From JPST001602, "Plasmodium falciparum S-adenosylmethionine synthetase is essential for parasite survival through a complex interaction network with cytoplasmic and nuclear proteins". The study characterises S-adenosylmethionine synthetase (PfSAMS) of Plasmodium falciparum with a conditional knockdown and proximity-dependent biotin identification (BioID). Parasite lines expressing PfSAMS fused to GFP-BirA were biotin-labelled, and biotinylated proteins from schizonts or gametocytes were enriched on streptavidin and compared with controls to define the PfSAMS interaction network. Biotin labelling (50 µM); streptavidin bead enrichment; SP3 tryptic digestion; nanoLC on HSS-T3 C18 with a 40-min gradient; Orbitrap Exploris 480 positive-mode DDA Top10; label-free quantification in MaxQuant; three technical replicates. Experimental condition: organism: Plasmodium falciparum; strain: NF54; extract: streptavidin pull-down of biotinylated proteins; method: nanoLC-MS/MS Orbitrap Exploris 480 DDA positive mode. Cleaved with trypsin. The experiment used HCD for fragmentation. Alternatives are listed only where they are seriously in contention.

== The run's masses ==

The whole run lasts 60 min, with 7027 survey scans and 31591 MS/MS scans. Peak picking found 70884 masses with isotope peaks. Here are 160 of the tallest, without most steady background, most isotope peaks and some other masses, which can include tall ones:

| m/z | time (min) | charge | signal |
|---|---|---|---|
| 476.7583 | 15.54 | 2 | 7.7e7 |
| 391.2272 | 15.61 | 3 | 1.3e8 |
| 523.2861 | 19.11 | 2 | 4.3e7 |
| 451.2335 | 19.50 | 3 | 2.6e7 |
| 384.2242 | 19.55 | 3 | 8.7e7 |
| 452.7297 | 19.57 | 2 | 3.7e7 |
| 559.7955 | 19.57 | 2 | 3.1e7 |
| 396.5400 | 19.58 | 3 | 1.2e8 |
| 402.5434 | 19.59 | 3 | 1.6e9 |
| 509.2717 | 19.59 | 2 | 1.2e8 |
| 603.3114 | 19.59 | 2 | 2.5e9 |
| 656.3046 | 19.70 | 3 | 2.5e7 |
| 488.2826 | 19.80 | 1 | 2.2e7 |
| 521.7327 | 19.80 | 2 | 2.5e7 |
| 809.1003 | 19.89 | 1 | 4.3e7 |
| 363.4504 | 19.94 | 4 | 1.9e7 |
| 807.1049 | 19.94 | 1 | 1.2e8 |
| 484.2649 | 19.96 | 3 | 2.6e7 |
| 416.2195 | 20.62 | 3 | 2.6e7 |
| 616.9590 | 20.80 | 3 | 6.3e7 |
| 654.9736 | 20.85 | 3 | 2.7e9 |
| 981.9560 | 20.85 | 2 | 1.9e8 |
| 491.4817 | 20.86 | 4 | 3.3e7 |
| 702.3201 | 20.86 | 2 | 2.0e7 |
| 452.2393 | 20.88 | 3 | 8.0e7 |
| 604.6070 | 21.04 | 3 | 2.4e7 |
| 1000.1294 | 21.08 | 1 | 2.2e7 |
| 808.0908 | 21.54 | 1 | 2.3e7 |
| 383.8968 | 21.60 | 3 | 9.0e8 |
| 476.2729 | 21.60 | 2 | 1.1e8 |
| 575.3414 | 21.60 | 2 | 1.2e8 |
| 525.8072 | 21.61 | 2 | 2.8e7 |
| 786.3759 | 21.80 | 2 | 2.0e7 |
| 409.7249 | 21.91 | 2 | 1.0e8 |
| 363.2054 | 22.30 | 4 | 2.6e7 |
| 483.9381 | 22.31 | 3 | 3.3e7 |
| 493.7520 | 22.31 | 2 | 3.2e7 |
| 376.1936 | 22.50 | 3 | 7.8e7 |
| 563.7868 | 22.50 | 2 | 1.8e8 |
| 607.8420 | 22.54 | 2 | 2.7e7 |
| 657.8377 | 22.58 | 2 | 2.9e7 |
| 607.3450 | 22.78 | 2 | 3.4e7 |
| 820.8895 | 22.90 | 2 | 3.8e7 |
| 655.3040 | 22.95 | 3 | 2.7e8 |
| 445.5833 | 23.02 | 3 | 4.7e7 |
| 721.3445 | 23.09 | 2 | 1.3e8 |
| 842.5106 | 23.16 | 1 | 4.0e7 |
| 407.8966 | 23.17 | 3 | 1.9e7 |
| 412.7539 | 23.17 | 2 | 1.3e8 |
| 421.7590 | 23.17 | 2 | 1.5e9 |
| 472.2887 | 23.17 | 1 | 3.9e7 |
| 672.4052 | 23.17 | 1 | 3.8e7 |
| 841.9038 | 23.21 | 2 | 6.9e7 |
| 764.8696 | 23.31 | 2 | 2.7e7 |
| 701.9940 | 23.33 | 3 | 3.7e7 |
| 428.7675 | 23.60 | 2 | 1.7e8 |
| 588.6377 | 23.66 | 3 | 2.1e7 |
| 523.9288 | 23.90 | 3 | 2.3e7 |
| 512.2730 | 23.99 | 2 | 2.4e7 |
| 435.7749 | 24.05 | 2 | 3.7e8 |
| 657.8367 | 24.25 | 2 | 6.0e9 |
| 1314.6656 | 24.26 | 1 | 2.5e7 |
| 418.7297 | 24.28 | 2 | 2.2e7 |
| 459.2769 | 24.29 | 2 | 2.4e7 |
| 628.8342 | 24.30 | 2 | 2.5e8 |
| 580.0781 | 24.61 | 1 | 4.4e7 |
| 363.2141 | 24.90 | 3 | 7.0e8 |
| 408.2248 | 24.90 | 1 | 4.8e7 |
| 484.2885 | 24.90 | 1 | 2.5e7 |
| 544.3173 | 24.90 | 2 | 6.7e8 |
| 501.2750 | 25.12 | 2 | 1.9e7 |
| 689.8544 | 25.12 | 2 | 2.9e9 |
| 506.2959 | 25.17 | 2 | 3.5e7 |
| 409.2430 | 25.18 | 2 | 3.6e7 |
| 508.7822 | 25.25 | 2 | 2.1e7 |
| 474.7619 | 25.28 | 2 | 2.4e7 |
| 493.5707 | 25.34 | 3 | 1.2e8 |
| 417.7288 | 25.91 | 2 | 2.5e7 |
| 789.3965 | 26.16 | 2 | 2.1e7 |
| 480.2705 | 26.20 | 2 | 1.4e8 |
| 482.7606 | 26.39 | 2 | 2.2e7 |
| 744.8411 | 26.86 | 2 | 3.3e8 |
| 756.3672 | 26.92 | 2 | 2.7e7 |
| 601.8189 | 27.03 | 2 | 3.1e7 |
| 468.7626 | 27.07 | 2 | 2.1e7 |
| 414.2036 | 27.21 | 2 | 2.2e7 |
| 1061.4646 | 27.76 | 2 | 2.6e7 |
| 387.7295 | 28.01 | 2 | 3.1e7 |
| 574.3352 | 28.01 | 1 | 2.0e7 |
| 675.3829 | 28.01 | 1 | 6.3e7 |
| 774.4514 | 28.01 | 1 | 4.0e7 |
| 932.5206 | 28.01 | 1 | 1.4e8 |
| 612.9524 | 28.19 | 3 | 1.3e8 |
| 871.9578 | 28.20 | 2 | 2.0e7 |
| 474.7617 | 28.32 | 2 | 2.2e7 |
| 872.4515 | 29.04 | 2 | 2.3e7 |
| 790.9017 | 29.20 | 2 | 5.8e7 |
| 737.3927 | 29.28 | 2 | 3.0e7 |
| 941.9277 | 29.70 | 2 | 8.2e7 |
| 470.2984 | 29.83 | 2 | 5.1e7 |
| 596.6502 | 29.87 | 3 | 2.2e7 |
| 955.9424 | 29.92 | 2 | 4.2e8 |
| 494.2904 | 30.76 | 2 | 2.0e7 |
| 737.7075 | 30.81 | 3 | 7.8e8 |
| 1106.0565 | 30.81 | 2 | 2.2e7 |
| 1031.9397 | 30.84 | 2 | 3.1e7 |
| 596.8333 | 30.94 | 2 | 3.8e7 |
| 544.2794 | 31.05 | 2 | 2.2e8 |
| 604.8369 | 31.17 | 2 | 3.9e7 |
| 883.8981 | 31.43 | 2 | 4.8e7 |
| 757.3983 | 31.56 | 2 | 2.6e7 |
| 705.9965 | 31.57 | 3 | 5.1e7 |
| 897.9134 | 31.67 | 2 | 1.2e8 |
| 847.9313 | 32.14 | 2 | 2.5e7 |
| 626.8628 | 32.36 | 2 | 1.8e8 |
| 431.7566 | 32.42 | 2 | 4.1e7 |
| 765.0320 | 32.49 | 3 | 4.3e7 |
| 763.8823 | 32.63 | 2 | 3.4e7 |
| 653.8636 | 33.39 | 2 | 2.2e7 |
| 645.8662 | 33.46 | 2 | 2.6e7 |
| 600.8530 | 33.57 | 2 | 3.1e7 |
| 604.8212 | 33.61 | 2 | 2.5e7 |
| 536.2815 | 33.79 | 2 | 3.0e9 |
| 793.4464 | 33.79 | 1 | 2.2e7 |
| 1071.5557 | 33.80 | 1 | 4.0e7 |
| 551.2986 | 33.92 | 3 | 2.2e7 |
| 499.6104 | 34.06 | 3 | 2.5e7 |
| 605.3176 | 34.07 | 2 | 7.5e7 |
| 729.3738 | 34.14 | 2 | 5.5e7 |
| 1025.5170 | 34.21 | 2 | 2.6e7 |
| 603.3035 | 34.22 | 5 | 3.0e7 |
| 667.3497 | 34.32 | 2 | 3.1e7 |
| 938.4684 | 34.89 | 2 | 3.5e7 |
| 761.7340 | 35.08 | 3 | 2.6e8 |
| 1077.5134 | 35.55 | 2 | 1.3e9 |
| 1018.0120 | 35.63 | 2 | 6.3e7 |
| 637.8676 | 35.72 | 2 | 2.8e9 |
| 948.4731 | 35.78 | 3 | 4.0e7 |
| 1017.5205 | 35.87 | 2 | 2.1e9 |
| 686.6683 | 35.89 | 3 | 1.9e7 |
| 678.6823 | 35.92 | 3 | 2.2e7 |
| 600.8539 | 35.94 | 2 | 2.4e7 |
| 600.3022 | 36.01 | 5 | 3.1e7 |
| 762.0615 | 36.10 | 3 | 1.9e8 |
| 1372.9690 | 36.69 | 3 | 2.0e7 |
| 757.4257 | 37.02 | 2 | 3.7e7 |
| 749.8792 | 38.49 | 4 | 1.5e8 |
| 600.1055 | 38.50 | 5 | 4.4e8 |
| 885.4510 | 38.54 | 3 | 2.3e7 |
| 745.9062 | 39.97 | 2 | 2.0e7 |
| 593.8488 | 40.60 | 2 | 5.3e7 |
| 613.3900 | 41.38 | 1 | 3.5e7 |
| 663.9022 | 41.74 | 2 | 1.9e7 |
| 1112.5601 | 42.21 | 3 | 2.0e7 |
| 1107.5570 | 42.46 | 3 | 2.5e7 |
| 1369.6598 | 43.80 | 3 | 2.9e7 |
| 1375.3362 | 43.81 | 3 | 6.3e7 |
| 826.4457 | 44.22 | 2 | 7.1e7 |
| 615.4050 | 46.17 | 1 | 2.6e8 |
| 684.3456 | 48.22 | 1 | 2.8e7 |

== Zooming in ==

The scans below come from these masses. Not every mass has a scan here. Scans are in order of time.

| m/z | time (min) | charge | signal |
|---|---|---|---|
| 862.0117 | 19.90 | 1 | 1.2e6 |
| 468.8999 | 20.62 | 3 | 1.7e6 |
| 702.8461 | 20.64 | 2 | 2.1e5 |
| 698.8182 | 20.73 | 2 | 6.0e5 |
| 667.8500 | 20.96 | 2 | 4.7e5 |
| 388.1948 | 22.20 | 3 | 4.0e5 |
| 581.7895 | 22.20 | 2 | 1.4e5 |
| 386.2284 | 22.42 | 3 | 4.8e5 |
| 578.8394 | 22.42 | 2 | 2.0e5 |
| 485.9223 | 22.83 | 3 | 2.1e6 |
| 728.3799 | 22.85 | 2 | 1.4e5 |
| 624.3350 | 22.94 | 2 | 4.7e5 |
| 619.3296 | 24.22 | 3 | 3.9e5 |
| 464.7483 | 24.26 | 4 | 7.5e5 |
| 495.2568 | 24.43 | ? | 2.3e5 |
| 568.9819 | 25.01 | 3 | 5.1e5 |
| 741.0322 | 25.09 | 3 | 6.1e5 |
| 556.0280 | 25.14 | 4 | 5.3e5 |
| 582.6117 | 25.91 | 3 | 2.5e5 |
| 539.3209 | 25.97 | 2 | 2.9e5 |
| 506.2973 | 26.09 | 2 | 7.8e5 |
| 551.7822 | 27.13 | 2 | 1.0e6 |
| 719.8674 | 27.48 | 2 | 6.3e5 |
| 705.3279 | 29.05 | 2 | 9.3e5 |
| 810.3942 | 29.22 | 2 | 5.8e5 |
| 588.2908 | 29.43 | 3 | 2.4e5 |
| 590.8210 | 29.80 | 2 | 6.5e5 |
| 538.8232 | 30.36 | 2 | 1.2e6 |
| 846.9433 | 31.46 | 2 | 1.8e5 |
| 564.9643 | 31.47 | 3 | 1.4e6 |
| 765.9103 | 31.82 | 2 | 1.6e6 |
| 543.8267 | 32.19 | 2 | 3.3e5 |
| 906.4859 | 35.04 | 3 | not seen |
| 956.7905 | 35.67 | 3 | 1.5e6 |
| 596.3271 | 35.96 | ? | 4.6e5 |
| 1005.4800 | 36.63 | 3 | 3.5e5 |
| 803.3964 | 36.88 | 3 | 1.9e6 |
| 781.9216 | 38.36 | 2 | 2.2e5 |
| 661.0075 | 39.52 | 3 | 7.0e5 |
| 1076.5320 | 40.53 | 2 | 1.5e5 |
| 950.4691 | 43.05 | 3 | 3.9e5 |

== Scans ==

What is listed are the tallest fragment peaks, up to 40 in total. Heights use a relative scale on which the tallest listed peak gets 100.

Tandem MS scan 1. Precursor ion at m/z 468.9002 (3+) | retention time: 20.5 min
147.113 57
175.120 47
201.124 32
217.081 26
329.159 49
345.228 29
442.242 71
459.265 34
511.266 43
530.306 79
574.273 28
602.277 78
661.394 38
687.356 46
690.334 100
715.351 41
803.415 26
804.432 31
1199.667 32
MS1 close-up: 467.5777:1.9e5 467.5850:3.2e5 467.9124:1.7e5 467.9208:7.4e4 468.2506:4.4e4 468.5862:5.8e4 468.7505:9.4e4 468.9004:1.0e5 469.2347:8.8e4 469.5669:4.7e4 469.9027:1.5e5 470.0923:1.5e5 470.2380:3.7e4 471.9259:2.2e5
Ranked matches:
- RGDIC(cam)IC(cam)NAAVR | 99%
Explained peaks:
- y1, 175.12
- b3, 329.16
- y3, 345.23
- b4, 442.24
- y5, 530.31
- b5, 602.28
- y6, 690.33
- b6, 715.35
- y7, 803.42

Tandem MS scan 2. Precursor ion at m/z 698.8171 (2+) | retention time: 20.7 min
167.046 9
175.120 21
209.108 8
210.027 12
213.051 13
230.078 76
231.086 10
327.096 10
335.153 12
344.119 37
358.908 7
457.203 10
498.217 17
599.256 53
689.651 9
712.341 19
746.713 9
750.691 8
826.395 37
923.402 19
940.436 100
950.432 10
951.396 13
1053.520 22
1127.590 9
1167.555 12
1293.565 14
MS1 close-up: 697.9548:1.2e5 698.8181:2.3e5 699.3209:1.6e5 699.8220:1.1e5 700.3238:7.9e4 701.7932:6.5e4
Ranked matches:
- NDNINNITYC(cam)R | 99%
Explained peaks:
- y1, 175.12
- b2-NH3, 213.05
- b2, 230.08
- b3-NH3, 327.10
- y2, 335.15
- b3, 344.12
- b4, 457.20
- y3, 498.22
- y4, 599.26
- y5, 712.34
- y6, 826.40
- y7-NH3, 923.40
- y7, 940.44
- y8, 1053.52
- y9, 1167.56

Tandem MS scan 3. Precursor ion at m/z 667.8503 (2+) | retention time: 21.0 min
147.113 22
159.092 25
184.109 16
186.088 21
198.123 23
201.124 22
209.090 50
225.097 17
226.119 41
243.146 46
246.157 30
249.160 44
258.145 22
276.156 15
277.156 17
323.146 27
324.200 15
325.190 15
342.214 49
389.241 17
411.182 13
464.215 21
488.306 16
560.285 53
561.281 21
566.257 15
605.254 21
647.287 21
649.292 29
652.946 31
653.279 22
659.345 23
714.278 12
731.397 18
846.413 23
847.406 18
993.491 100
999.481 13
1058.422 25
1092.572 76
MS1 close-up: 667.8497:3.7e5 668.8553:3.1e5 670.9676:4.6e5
Ranked matches:
- NKVFDNEVIEK | 99%
Explained peaks:
- y1, 147.11
- b2-NH3, 226.12
- b2, 243.15
- y2-H2O, 258.15
- y2, 276.16
- b3-H2O, 324.20
- b3-NH3, 325.19
- b3, 342.21
- y3, 389.24
- y4, 488.31
- precursor-NH3²⁺, 659.35
- y6, 731.40
- y7, 846.41
- b7, 847.41
- y8, 993.49
- y9, 1092.57

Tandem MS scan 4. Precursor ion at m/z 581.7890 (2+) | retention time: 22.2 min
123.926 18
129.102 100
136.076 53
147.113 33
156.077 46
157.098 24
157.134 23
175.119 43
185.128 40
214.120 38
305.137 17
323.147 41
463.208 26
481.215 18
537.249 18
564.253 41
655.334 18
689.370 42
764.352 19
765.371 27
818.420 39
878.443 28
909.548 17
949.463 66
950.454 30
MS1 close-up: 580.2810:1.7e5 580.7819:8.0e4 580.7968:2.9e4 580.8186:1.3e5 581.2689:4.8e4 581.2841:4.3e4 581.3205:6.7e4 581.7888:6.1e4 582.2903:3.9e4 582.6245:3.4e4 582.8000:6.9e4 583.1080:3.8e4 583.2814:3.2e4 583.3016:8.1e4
Ranked matches:
- VNMETYIHR | 99%
Explained peaks:
- imm. Y, 136.08
- y1, 175.12
- b2, 214.12
- y5, 689.37
- y6, 818.42
- y7, 949.46

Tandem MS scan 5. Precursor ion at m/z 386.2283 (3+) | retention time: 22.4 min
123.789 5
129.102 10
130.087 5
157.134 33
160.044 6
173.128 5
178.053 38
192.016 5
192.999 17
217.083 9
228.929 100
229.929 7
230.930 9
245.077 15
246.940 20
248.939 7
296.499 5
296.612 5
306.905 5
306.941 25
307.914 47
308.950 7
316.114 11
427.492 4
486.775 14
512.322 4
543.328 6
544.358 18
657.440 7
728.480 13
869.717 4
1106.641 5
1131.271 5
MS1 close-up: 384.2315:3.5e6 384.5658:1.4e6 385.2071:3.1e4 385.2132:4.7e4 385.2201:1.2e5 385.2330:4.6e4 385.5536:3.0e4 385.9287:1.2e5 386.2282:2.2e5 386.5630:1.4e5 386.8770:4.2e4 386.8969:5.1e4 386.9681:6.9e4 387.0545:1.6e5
Ranked matches:
- ALDEAIQLRK | 99%
Explained peaks:
- y1-H2O, 129.10
- y1-NH3, 130.09
- a2, 157.13
- internal DEA, 316.11
- y8²⁺, 486.78
- y9²⁺, 543.33
- y4, 544.36
- y5, 657.44
- y6, 728.48

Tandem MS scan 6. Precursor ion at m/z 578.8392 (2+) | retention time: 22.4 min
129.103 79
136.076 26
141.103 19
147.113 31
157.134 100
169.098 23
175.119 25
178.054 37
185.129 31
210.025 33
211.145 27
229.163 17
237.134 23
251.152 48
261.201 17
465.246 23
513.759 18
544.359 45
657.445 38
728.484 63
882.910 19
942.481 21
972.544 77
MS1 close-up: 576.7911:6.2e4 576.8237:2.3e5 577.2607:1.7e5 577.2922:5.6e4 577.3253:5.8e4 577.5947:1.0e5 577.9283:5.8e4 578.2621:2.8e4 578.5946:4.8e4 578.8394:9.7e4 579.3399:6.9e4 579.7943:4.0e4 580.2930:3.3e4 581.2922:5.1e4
The same neutral mass as scan 5, at another charge and at about the same time. Shared peaks include that scan's y4, y5 and y6.
Ranked matches:
- ALDEAIQLRK | 99%
Explained peaks:
- y1-H2O, 129.10
- y1, 147.11
- a2, 157.13
- b2, 185.13
- y4, 544.36
- y5, 657.45
- y6, 728.48
- y8, 972.54

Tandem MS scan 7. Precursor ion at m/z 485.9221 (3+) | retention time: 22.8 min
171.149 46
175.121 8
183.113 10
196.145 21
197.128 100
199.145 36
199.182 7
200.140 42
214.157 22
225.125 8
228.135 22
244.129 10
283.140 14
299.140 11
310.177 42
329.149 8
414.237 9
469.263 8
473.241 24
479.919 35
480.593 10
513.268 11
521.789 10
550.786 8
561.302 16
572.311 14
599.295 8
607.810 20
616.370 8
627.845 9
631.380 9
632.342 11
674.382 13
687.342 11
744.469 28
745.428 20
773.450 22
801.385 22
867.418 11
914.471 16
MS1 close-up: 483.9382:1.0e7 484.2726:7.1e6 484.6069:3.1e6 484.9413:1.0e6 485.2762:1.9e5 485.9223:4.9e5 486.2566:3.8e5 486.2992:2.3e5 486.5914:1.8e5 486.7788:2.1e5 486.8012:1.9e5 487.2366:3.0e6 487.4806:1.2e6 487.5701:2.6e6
Ranked matches:
- QIGDKLNDVYYK | 99%
Explained peaks:
- a2, 214.16
- b2-NH3, 225.13
- y2, 310.18
- internal NDV, 329.15
- internal IGDK, 414.24
- y3, 473.24
- precursor-H2O³⁺, 479.92
- y8-NH3²⁺, 513.27
- y8²⁺, 521.79
- y4, 572.31
- y10-NH3²⁺, 599.30
- y10²⁺, 607.81
- y5, 687.34
- y6, 801.39
- b8-NH3, 867.42
- y7, 914.47

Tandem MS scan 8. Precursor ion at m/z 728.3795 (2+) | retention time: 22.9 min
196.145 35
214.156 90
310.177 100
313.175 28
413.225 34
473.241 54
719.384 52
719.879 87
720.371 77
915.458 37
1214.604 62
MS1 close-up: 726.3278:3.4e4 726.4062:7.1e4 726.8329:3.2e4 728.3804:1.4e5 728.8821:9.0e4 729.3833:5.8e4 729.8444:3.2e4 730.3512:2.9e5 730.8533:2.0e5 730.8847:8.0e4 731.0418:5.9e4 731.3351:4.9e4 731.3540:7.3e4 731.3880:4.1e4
Ranked matches:
- QIGDKLNDVYYK | 90%
Explained peaks:
- a2, 214.16
- y2, 310.18
- y3, 473.24
- precursor-H2O²⁺, 719.38
- precursor-H2O²⁺ isotope, 719.88
- y10, 1214.60

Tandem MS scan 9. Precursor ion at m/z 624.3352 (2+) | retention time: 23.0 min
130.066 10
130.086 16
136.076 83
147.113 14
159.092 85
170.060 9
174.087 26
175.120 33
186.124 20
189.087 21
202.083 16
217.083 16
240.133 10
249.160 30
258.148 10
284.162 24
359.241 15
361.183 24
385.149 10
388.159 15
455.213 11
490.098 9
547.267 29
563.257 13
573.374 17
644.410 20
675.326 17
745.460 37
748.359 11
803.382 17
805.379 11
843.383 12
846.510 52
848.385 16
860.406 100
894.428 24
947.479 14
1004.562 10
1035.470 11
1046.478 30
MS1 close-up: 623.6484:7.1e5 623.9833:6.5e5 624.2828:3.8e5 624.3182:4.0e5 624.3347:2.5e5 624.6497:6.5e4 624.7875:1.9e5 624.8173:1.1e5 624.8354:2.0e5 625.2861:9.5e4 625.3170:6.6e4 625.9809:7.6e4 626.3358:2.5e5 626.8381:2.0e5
Ranked matches:
- AGDGTTTATILAR | 99%
Explained peaks:
- y1, 175.12
- y3, 359.24
- y5, 573.37
- y6, 644.41
- y7, 745.46
- y8, 846.51
Probable second peptide in the scan: NSWGQQWGER (2+, m/z 624.28): b2 202.08, y3 361.18, y4 547.27, y5 675.33, y6 803.38, y7 860.41, y8 1046.48

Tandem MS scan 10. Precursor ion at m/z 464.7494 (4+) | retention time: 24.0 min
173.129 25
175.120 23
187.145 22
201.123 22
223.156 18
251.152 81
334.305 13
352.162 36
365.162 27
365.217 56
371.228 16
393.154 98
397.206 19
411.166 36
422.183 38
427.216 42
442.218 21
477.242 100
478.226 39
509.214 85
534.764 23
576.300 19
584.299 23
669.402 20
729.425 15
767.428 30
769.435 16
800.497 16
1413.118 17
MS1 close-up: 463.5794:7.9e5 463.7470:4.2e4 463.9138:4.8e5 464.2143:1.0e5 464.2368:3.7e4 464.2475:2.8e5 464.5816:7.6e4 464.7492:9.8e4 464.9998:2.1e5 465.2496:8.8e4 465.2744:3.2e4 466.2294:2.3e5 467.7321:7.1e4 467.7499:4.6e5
Ranked matches:
- MDKSQVHEIVLVGGSTR | 90%
Explained peaks:
- y1, 175.12
- y5, 477.24
- b8²⁺, 478.23
- b9²⁺, 534.76
- b10²⁺, 584.30

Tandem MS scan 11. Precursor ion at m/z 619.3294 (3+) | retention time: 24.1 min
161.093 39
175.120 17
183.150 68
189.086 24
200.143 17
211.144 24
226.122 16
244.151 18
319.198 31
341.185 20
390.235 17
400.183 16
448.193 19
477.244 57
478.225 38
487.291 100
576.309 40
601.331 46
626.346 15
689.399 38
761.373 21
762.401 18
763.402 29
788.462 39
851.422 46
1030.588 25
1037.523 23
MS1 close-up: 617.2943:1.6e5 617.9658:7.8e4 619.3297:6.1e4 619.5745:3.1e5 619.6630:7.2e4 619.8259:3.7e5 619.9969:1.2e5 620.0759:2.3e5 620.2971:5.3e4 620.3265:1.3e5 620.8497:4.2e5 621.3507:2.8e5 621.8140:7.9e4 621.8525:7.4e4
The same neutral mass as scan 10, in a different charge state and at about the same time. The peaks in common include that scan's b8²⁺, y1 and y5.
Ranked matches:
- MDKSQVHEIVLVGGSTR | 90%
Explained peaks:
- y1, 175.12
- y5, 477.24
- b8²⁺, 478.23
- y6, 576.31
- y7, 689.40
- y8, 788.46
- y10, 1030.59
Probable second peptide in the scan: TSETKHDTSLKPISVSYNPATAK (4+, m/z 619.58): b2 189.09, y3 319.20, y4 390.24, y5 487.29, y6 601.33

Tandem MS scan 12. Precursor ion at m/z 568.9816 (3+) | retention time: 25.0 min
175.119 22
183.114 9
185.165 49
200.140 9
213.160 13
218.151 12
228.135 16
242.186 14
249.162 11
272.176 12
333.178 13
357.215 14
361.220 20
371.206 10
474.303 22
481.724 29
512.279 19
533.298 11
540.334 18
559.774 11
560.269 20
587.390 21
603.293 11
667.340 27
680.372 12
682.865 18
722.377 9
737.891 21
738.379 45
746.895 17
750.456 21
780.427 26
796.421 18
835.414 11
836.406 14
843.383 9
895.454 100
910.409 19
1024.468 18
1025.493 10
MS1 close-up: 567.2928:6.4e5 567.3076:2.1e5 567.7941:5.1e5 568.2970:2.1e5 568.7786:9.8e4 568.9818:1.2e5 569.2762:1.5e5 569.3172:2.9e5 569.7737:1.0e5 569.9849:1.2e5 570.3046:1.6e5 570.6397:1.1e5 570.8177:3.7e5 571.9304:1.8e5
Ranked matches:
- IVQNEENKYILSVR | 99%
Explained peaks:
- y1, 175.12
- a2, 185.17
- b2, 213.16
- y3, 361.22
- y4, 474.30
- b9²⁺, 559.77
- y5, 587.39
- y11²⁺, 682.87
- y12-H2O²⁺, 737.89
- y12-NH3²⁺, 738.38
- y12²⁺, 746.90
- y6, 750.46
- y13²⁺, 796.42

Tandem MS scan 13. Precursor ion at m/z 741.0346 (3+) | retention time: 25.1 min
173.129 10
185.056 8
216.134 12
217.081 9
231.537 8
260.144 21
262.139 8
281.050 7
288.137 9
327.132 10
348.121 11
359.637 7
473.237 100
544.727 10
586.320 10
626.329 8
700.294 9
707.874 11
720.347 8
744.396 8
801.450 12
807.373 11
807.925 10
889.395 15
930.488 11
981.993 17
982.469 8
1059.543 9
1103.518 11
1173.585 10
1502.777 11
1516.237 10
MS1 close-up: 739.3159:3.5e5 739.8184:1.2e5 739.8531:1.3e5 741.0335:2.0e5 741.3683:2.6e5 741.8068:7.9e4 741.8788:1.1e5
Ranked matches:
- MKTDMLSLQNEESKIPNDK | 50%
- MKTDMLSIQNEESKIPNDK | 50%
Explained peaks (top candidate):
- internal SK, 216.13
- internal TD, 217.08
- b2, 260.14
- y2, 262.14
- internal PND, 327.13
- y4, 473.24
- y5, 586.32
- y12²⁺, 707.87
- b6, 720.35
- y7, 801.45
- b7, 807.37
- y14²⁺, 807.93
- y8, 930.49
- y9, 1059.54
- y10, 1173.59

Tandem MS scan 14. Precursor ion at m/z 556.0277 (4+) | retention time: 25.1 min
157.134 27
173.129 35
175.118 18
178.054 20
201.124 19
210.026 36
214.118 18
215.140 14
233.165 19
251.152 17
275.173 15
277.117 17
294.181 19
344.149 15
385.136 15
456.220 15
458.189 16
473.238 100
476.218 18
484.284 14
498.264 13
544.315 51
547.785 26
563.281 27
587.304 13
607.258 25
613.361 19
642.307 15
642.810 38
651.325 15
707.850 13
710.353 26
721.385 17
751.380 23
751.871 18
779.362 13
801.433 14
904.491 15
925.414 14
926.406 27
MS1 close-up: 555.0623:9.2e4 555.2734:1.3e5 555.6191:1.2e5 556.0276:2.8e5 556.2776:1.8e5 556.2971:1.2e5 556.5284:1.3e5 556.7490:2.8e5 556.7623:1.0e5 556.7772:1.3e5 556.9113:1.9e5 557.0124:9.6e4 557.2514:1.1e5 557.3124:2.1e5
Ranked matches:
- MKTDMLSLQNEESKIPNDK | 45%
- MKTDMLSIQNEESKIPNDK | 45%
Explained peaks (top candidate):
- y4, 473.24
- b4, 476.22
- b5, 607.26
- y11-H2O²⁺, 642.31
- y11-NH3²⁺, 642.81
- y11²⁺, 651.33
- y12²⁺, 707.85
- y13²⁺, 751.38
- y7, 801.43

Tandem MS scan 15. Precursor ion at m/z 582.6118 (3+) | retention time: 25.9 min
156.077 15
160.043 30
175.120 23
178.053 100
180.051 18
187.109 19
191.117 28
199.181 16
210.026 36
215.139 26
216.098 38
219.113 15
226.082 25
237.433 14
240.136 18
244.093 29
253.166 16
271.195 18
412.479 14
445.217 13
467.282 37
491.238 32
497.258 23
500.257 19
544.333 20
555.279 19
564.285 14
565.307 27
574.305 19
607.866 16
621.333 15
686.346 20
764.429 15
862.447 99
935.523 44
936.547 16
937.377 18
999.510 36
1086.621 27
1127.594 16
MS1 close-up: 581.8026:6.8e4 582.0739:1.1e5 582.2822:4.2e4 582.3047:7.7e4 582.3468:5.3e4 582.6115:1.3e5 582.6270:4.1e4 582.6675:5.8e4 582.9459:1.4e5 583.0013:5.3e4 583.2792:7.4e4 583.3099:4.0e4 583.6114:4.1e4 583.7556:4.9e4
Ranked matches:
- NEMMIQHPTASMLSR | 90%
Explained peaks:
- y1, 175.12
- a2, 216.10
- b2-H2O, 226.08
- b2, 244.09
- y9²⁺, 500.26
- y10-H2O²⁺, 555.28
- y10²⁺, 564.29
- y12²⁺, 686.35
- y8, 862.45
- y9, 999.51

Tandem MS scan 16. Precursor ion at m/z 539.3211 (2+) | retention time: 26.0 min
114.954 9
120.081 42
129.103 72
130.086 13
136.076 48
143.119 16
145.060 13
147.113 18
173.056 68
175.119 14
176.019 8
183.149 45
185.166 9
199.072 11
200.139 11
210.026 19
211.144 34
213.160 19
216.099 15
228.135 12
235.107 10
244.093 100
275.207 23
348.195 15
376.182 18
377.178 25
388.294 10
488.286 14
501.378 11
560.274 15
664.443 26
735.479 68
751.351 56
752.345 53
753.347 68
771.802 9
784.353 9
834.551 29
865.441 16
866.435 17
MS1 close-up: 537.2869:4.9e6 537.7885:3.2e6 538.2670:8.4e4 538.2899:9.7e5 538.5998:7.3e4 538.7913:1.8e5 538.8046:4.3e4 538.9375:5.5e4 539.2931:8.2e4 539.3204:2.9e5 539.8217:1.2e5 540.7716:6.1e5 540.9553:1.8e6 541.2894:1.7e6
Ranked matches:
- DGAVAYLLKK | 99%
Explained peaks:
- y1-H2O, 129.10
- y1-NH3, 130.09
- imm. Y, 136.08
- a2, 145.06
- y1, 147.11
- b2, 173.06
- a3, 216.10
- internal GAV, 228.14
- internal AY, 235.11
- b3, 244.09
- y2, 275.21
- internal AYL, 348.20
- y3, 388.29
- y4, 501.38
- y5, 664.44
- y6, 735.48
- y7, 834.55

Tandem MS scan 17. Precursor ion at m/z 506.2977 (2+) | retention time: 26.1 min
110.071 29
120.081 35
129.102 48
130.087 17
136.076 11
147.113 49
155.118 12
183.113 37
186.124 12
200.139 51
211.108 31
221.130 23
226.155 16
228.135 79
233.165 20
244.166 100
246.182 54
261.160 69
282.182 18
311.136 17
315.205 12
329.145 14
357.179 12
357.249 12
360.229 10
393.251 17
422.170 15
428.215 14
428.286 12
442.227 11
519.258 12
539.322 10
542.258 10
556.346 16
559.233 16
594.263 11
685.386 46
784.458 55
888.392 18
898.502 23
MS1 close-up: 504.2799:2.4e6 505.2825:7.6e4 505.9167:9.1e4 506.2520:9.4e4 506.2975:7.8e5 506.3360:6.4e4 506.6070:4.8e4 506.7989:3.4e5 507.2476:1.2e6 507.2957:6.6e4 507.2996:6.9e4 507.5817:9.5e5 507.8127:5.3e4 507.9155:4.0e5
Ranked matches:
- LNVEQALPK | 99%
Explained peaks:
- y1-H2O, 129.10
- y1-NH3, 130.09
- y1, 147.11
- a2, 200.14
- b2-NH3, 211.11
- y2-H2O, 226.16
- b2, 228.14
- y2, 244.17
- internal ALP, 282.18
- internal EQA-H2O, 311.14
- internal EQA, 329.15
- internal VEQ, 357.18
- y3, 357.25
- internal VEQA, 428.22
- y4, 428.29
- internal EQAL, 442.23
- y5-NH3, 539.32
- y5, 556.35
- y6, 685.39
- y7, 784.46
- y8, 898.50

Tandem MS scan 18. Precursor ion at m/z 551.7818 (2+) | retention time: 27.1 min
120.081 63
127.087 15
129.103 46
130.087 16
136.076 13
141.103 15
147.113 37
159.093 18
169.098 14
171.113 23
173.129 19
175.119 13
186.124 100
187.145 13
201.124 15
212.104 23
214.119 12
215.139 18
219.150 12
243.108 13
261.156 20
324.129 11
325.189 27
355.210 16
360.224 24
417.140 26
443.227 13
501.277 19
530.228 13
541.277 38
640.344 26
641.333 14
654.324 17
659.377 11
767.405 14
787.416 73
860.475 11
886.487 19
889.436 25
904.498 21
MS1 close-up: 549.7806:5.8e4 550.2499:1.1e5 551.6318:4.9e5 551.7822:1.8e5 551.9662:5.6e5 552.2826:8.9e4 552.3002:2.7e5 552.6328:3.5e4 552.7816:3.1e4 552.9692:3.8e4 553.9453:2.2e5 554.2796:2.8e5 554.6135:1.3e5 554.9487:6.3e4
Ranked matches:
- NVDDWIVNK | 99%
Explained peaks:
- y1-H2O, 129.10
- y1-NH3, 130.09
- y1, 147.11
- imm. W, 159.09
- a2, 186.12
- b2, 214.12
- y2, 261.16
- y3, 360.22
- internal DDW, 417.14
- internal DDWI, 530.23
- y7, 889.44
Probable second peptide in the scan: LSNQPNLVFVGEHAK (3+, m/z 551.63): b2 201.12, y3 355.21, b4 443.23, y5 541.28, y6 640.34, b6 654.32, b7 767.41

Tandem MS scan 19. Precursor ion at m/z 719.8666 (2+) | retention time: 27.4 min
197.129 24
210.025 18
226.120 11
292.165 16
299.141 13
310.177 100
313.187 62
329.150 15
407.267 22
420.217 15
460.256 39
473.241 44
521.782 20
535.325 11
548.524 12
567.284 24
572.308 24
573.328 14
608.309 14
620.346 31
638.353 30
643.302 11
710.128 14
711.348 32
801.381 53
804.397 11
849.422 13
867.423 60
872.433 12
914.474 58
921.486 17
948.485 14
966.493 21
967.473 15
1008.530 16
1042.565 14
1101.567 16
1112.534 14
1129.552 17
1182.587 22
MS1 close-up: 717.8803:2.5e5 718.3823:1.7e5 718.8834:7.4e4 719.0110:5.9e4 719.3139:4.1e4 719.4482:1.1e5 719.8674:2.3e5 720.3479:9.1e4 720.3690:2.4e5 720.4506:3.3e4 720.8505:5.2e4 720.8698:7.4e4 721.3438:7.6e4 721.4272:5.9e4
Compared with scan 7, the neutral mass is about 17.03 Da lighter. Recurring here: that scan's y2, y3, y4, y6, y7 and y8²⁺.
Ranked matches:
- (pyro)-QIGDKLNDVYYK | 99%
Explained peaks:
- a2, 197.13
- y2-H2O, 292.17
- y2, 310.18
- y3, 473.24
- y8²⁺, 521.78
- y4, 572.31
- b6-H2O, 620.35
- b6, 638.35
- precursor-NH3²⁺, 711.35
- y6, 801.38
- b8-H2O, 849.42
- b8, 867.42
- y7, 914.47
- b9-H2O, 948.49
- b9, 966.49
- y8, 1042.57
- a10, 1101.57
- b10-NH3, 1112.53
- b10, 1129.55

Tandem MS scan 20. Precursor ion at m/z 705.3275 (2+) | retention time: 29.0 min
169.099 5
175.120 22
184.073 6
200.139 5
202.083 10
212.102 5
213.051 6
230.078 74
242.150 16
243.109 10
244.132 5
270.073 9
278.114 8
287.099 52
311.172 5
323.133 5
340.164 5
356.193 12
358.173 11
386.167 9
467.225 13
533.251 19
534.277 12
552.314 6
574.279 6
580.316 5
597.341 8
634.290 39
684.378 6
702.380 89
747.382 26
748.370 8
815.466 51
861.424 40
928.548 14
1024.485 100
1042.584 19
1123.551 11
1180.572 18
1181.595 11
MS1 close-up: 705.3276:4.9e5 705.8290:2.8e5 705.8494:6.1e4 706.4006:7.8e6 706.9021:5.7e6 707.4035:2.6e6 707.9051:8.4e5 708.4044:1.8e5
Ranked matches:
- NDGVYNITGWDR | 99%
Explained peaks:
- y1, 175.12
- a2, 202.08
- b2-NH3, 213.05
- b2, 230.08
- b3-NH3, 270.07
- internal YN, 278.11
- b3, 287.10
- a4, 358.17
- b4, 386.17
- y4, 533.25
- y5, 634.29
- y6, 747.38
- y7, 861.42
- y8, 1024.49
- y9, 1123.55
- y10, 1180.57

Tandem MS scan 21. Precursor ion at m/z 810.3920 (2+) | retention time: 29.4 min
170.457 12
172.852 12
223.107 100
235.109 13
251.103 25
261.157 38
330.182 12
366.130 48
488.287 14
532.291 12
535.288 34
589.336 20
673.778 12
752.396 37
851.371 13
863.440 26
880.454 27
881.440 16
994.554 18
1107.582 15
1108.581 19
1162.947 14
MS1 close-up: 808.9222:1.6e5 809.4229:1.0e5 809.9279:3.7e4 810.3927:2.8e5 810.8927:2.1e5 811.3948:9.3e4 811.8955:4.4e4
Ranked matches:
- SYDFNIQYTNINK | 99%
Explained peaks:
- a2, 223.11
- b2, 251.10
- y2, 261.16
- b3, 366.13
- y4, 488.29
- y5, 589.34
- y6, 752.40
- y7, 880.45
- y9, 1107.58
- y9 isotope, 1108.58

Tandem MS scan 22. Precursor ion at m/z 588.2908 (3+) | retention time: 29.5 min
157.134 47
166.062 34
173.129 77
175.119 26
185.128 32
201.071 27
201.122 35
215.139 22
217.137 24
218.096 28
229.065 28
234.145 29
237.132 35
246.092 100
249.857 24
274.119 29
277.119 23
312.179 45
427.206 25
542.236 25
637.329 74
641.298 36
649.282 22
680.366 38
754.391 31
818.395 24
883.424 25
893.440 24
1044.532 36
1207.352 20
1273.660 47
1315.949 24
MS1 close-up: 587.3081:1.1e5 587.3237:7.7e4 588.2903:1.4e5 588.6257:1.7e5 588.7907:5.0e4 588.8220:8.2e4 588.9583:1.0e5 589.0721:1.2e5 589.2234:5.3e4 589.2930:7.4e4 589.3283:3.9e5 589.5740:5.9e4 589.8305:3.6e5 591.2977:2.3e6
Ranked matches:
- MNMITQGDKYSIFSK | 90%
Explained peaks:
- a2, 218.10
- b2-NH3, 229.07
- y2, 234.15
- b2, 246.09
- y11²⁺, 637.33
- y9, 1044.53
- y11, 1273.66

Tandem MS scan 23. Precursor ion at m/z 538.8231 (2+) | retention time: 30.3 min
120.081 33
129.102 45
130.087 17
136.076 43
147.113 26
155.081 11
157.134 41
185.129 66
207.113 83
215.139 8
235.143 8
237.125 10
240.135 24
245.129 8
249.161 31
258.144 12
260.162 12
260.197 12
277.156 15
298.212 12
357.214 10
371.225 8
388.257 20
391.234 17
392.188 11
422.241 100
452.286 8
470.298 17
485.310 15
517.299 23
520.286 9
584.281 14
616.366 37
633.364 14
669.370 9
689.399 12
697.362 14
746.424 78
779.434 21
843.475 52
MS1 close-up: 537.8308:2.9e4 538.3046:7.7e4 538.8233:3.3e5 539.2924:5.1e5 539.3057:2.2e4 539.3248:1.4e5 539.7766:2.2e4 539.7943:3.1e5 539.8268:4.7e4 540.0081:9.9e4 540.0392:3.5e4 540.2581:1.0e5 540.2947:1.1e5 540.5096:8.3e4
Ranked matches:
- LALYVEKLQ | 99%
Explained peaks:
- imm. Y, 136.08
- a2, 157.13
- b2, 185.13
- y2, 260.16
- b3, 298.21
- internal VEK, 357.21
- y3-NH3, 371.23
- y3, 388.26
- internal VEKL, 470.30
- y4, 517.30
- y5, 616.37
- b6, 689.40
- y6, 779.43

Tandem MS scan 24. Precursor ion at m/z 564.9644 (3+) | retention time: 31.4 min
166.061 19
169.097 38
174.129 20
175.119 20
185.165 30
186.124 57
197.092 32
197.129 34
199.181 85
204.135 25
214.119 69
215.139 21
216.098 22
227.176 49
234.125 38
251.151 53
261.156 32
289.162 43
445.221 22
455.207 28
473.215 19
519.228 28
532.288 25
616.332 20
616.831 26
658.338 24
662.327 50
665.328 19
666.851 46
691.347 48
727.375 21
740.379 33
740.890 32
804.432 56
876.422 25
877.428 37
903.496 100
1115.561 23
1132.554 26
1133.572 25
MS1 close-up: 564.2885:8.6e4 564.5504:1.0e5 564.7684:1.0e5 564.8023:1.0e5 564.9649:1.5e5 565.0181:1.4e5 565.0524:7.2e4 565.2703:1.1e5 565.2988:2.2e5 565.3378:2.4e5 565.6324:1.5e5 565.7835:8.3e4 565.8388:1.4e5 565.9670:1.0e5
Ranked matches:
- VNFTVDQVREIMNK | 90%
Explained peaks:
- a2, 186.12
- b2-NH3, 197.09
- b2, 214.12
- y2, 261.16
- y10²⁺, 616.33
- y10²⁺ isotope, 616.83
- y11-NH3²⁺, 658.34
- y11²⁺, 666.85
- y12²⁺, 740.38
- y9-NH3, 1115.56

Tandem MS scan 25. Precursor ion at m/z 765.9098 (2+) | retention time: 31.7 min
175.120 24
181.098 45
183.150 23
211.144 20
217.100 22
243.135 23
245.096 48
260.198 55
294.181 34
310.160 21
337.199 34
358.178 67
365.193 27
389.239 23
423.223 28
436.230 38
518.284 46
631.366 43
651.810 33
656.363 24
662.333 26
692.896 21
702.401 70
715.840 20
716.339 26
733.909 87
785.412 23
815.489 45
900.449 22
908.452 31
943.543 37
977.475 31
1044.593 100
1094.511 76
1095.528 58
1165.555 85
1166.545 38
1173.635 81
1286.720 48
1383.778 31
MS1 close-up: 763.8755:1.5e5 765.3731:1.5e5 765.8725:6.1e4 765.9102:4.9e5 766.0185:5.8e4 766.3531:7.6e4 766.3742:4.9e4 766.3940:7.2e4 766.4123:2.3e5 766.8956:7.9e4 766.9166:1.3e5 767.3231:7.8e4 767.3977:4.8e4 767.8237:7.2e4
Ranked matches:
- M(ox)PLETQLAIEEIK | 70%
- M(ox)PLETQLALEEIK | 30%
Explained peaks (top candidate):
- b2-CH4SO, 181.10
- internal PL-CO, 183.15
- internal PL, 211.14
- a2, 217.10
- internal LE, 243.14
- b2, 245.10
- y2, 260.20
- b3-CH4SO, 294.18
- b3, 358.18
- y3, 389.24
- b4-CH4SO, 423.22
- y4, 518.28
- y5, 631.37
- y6, 702.40
- precursor-CH4SO²⁺, 733.91
- y7, 815.49
- b8, 900.45
- y8, 943.54
- y9, 1044.59
- y10, 1173.64
- y11, 1286.72
- y12, 1383.78

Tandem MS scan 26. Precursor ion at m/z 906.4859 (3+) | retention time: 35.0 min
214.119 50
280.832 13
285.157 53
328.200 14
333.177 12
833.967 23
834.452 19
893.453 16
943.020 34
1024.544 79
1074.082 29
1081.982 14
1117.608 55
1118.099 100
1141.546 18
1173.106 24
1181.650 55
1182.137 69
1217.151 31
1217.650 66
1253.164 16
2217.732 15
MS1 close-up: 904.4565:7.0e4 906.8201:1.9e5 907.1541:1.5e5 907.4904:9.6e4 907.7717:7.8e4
Ranked matches:
- AAAAAQSVYAFSARPLAGGEPVSLGSLR | 90%
Explained peaks:
- b3, 214.12
- b4, 285.16
- y17²⁺, 833.97
- y19²⁺, 943.02
- y20²⁺, 1024.54
- y21²⁺, 1074.08
- y22²⁺, 1117.61
- y23-NH3²⁺, 1173.11
- y24²⁺, 1217.15
- y24²⁺ isotope, 1217.65

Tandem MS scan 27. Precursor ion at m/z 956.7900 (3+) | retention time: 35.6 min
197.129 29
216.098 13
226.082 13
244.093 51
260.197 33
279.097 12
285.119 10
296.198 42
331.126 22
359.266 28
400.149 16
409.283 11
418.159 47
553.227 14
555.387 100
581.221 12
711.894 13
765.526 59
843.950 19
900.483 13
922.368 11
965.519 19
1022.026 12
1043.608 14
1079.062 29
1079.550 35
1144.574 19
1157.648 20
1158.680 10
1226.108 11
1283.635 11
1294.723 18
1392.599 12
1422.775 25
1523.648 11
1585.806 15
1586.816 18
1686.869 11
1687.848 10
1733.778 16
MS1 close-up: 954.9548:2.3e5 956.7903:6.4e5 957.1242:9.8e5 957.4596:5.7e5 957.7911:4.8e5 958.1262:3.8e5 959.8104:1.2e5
Ranked matches:
- SSQDYMNNELTYGAHNYDPIPVVLK | 99%
Explained peaks:
- internal PV, 197.13
- internal SQ, 216.10
- internal QD, 244.09
- y2, 260.20
- internal DY, 279.10
- b3-H2O, 285.12
- internal PVV, 296.20
- internal SQD, 331.13
- y3, 359.27
- b4-H2O, 400.15
- internal IPVV, 409.28
- b4, 418.16
- a5, 553.23
- y5, 555.39
- b5, 581.22
- y13²⁺, 711.89
- y7, 765.53
- y15²⁺, 843.95
- y16²⁺, 900.48
- y18²⁺, 1022.03
- y9, 1043.61
- y19²⁺, 1079.06
- y20²⁺, 1144.57
- y10, 1157.65
- y21²⁺, 1226.11
- y22²⁺, 1283.64
- y11, 1294.72
- y13, 1422.78
- y14, 1585.81
- y14 isotope, 1586.82
- y15, 1686.87

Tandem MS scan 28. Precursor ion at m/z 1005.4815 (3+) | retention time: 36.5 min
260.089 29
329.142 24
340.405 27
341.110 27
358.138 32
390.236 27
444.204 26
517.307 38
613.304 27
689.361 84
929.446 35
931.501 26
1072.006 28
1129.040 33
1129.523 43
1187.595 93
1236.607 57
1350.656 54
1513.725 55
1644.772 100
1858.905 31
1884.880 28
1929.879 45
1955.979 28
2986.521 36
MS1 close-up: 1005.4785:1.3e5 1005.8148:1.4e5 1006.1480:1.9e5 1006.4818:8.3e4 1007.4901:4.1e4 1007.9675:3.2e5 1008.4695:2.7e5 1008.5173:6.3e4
Ranked matches:
- NAGDSVTLNDVANVMYYGEAQIGDNKQK | 90%
Explained peaks:
- internal GDS, 260.09
- b4-NH3, 341.11
- b4, 358.14
- y4, 517.31
- y6, 689.36
- y16²⁺, 929.45
- y19²⁺, 1072.01
- y20²⁺, 1129.04
- y11, 1187.60
- y12, 1350.66
- y13, 1513.73
- y14, 1644.77
- b18, 1884.88

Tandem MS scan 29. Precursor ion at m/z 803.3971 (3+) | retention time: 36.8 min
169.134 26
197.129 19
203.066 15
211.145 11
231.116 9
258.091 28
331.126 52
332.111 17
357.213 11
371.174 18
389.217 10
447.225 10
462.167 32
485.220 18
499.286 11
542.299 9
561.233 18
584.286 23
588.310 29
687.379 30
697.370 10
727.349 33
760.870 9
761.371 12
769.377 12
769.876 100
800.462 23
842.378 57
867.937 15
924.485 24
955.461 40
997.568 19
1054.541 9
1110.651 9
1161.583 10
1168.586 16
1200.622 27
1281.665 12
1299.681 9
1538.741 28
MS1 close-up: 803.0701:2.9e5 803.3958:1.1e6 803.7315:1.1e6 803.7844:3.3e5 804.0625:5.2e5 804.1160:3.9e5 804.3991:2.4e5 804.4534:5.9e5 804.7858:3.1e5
Ranked matches:
- SDQMVLPVPC(cam)LNVIN(deam)GGSHAGNK | 99%
Explained peaks:
- internal PV-CO, 169.13
- internal PV, 197.13
- b2, 203.07
- internal LP, 211.15
- internal MV, 231.12
- internal PC(cam), 258.09
- b3, 331.13
- internal PC(cam)L, 371.17
- y4, 389.22
- b4, 462.17
- internal PC(cam)LN, 485.22
- b5, 561.23
- internal PC(cam)LNV, 584.29
- internal PC(cam)LNVI, 697.37
- y8, 727.35
- y15-H2O²⁺, 760.87
- y15-NH3²⁺, 761.37
- y15²⁺, 769.88
- y9, 842.38
- y17²⁺, 867.94
- y18²⁺, 924.49
- y10, 955.46
- y11, 1054.54
- y12, 1168.59
- y13, 1281.67
- y15, 1538.74

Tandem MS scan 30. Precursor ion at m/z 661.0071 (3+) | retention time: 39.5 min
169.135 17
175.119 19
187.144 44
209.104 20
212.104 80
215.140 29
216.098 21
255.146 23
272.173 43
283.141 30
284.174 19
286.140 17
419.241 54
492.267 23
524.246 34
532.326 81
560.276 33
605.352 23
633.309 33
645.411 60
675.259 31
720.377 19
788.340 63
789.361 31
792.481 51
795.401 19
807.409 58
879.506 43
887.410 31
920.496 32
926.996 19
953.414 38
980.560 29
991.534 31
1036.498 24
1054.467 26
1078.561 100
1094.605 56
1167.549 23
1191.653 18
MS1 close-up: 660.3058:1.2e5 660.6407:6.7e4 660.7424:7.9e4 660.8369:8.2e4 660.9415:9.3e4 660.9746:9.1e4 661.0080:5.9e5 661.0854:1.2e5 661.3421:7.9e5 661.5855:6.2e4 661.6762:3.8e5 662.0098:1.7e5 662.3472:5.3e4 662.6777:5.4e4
Ranked matches:
- DDDKSNIVNTSFLLFPR | 99%
Explained peaks:
- y1, 175.12
- internal NT, 216.10
- y2-NH3, 255.15
- y2, 272.17
- y3, 419.24
- y4, 532.33
- y5, 645.41
- b6, 675.26
- b7, 788.34
- y6, 792.48
- y7, 879.51
- b8, 887.41
- y8, 980.56
- y9, 1094.61

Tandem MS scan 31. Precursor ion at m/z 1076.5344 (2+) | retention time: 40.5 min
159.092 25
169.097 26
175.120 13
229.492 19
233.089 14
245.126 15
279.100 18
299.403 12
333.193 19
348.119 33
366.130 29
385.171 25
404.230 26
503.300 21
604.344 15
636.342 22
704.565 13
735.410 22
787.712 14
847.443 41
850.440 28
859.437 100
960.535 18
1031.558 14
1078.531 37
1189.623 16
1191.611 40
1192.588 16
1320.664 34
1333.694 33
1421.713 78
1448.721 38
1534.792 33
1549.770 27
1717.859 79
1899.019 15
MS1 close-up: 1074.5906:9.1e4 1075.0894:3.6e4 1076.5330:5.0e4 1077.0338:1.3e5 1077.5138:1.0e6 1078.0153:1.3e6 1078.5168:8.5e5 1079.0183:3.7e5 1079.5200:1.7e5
Ranked matches:
- VGC(cam)GPFLTELNNDVGQYLR | 99%
Explained peaks:
- y1, 175.12
- y5, 636.34
- y6, 735.41
- y7, 850.44
- y9, 1078.53
- y10, 1191.61
- y11, 1320.66
- y12, 1421.71
- y13, 1534.79
Probable second peptide in the scan: YDSAPATDGSGTALGWTVAWK (2+, m/z 1077.51): b2 279.10, y2 333.19, b3 366.13, y3 404.23, y4 503.30, y5 604.34, y7 847.44, y8 960.54, y13 1333.69, y14 1448.72, y15 1549.77, y17 1717.86

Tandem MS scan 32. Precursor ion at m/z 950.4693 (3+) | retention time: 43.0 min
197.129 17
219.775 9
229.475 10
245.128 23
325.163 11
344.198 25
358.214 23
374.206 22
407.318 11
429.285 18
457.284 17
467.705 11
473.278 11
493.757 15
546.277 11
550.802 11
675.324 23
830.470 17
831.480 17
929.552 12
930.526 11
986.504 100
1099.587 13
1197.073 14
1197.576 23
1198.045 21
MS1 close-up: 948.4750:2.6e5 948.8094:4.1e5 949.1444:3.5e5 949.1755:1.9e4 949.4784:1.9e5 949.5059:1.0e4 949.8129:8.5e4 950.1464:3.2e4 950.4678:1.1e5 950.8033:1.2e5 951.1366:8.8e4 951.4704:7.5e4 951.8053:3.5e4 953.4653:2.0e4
Ranked matches:
- VPFLPLYVTTC(cam)DNDDLPTLEFHSR | 90%
Explained peaks:
- b2, 197.13
- y2-NH3, 245.13
- b3, 344.20
- internal PFL, 358.21
- internal PLY, 374.21
- a4, 429.29
- b4, 457.28
- internal PLYV, 473.28
- y8²⁺, 493.76
- y4, 546.28
- y5, 675.32
- b7, 830.47
- b7 isotope, 831.48
- b8, 929.55
- y8, 986.50
- y9, 1099.59
- y20²⁺, 1197.07
- y10-NH3, 1197.58

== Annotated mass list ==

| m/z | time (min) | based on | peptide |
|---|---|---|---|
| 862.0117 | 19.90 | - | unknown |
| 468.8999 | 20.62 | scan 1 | RGDIC(cam)IC(cam)NAAVR |
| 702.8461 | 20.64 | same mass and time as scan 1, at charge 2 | RGDIC(cam)IC(cam)NAAVR |
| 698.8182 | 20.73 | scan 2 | NDNINNITYC(cam)R |
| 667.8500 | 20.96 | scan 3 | NKVFDNEVIEK |
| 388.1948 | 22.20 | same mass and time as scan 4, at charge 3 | VNMETYIHR |
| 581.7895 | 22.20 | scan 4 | VNMETYIHR |
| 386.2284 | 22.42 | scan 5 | ALDEAIQLRK |
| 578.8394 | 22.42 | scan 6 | ALDEAIQLRK |
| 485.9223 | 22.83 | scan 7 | QIGDKLNDVYYK |
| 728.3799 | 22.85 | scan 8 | QIGDKLNDVYYK |
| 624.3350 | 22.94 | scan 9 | AGDGTTTATILAR |
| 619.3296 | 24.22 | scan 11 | MDKSQVHEIVLVGGSTR |
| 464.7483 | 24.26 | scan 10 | MDKSQVHEIVLVGGSTR |
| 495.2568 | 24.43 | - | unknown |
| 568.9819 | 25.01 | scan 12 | IVQNEENKYILSVR |
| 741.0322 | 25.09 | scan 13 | MKTDMLSLQNEESKIPNDK (I or L uncertain) |
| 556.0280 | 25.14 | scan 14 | MKTDMLSLQNEESKIPNDK (I or L uncertain) |
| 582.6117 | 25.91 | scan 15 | NEMMIQHPTASMLSR |
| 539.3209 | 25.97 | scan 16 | DGAVAYLLKK |
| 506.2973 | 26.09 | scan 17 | LNVEQALPK |
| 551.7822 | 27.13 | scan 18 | NVDDWIVNK |
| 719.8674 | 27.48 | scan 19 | (pyro)-QIGDKLNDVYYK |
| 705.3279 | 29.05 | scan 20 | NDGVYNITGWDR |
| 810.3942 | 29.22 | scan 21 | SYDFNIQYTNINK |
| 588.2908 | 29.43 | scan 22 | MNMITQGDKYSIFSK |
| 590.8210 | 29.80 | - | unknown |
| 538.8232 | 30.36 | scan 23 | LALYVEKLQ |
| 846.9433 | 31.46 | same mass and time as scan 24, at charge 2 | VNFTVDQVREIMNK |
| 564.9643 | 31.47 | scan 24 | VNFTVDQVREIMNK |
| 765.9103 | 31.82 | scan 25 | M(ox)PLETQLAIEEIK (I or L uncertain) |
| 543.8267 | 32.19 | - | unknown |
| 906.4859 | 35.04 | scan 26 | AAAAAQSVYAFSARPLAGGEPVSLGSLR |
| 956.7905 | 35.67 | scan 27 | SSQDYMNNELTYGAHNYDPIPVVLK |
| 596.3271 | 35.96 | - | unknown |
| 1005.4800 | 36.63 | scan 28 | NAGDSVTLNDVANVMYYGEAQIGDNKQK |
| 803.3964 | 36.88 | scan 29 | SDQMVLPVPC(cam)LNVIN(deam)GGSHAGNK |
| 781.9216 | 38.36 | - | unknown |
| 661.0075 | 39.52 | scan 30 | DDDKSNIVNTSFLLFPR |
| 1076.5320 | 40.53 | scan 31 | VGC(cam)GPFLTELNNDVGQYLR |
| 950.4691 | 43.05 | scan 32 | VPFLPLYVTTC(cam)DNDDLPTLEFHSR |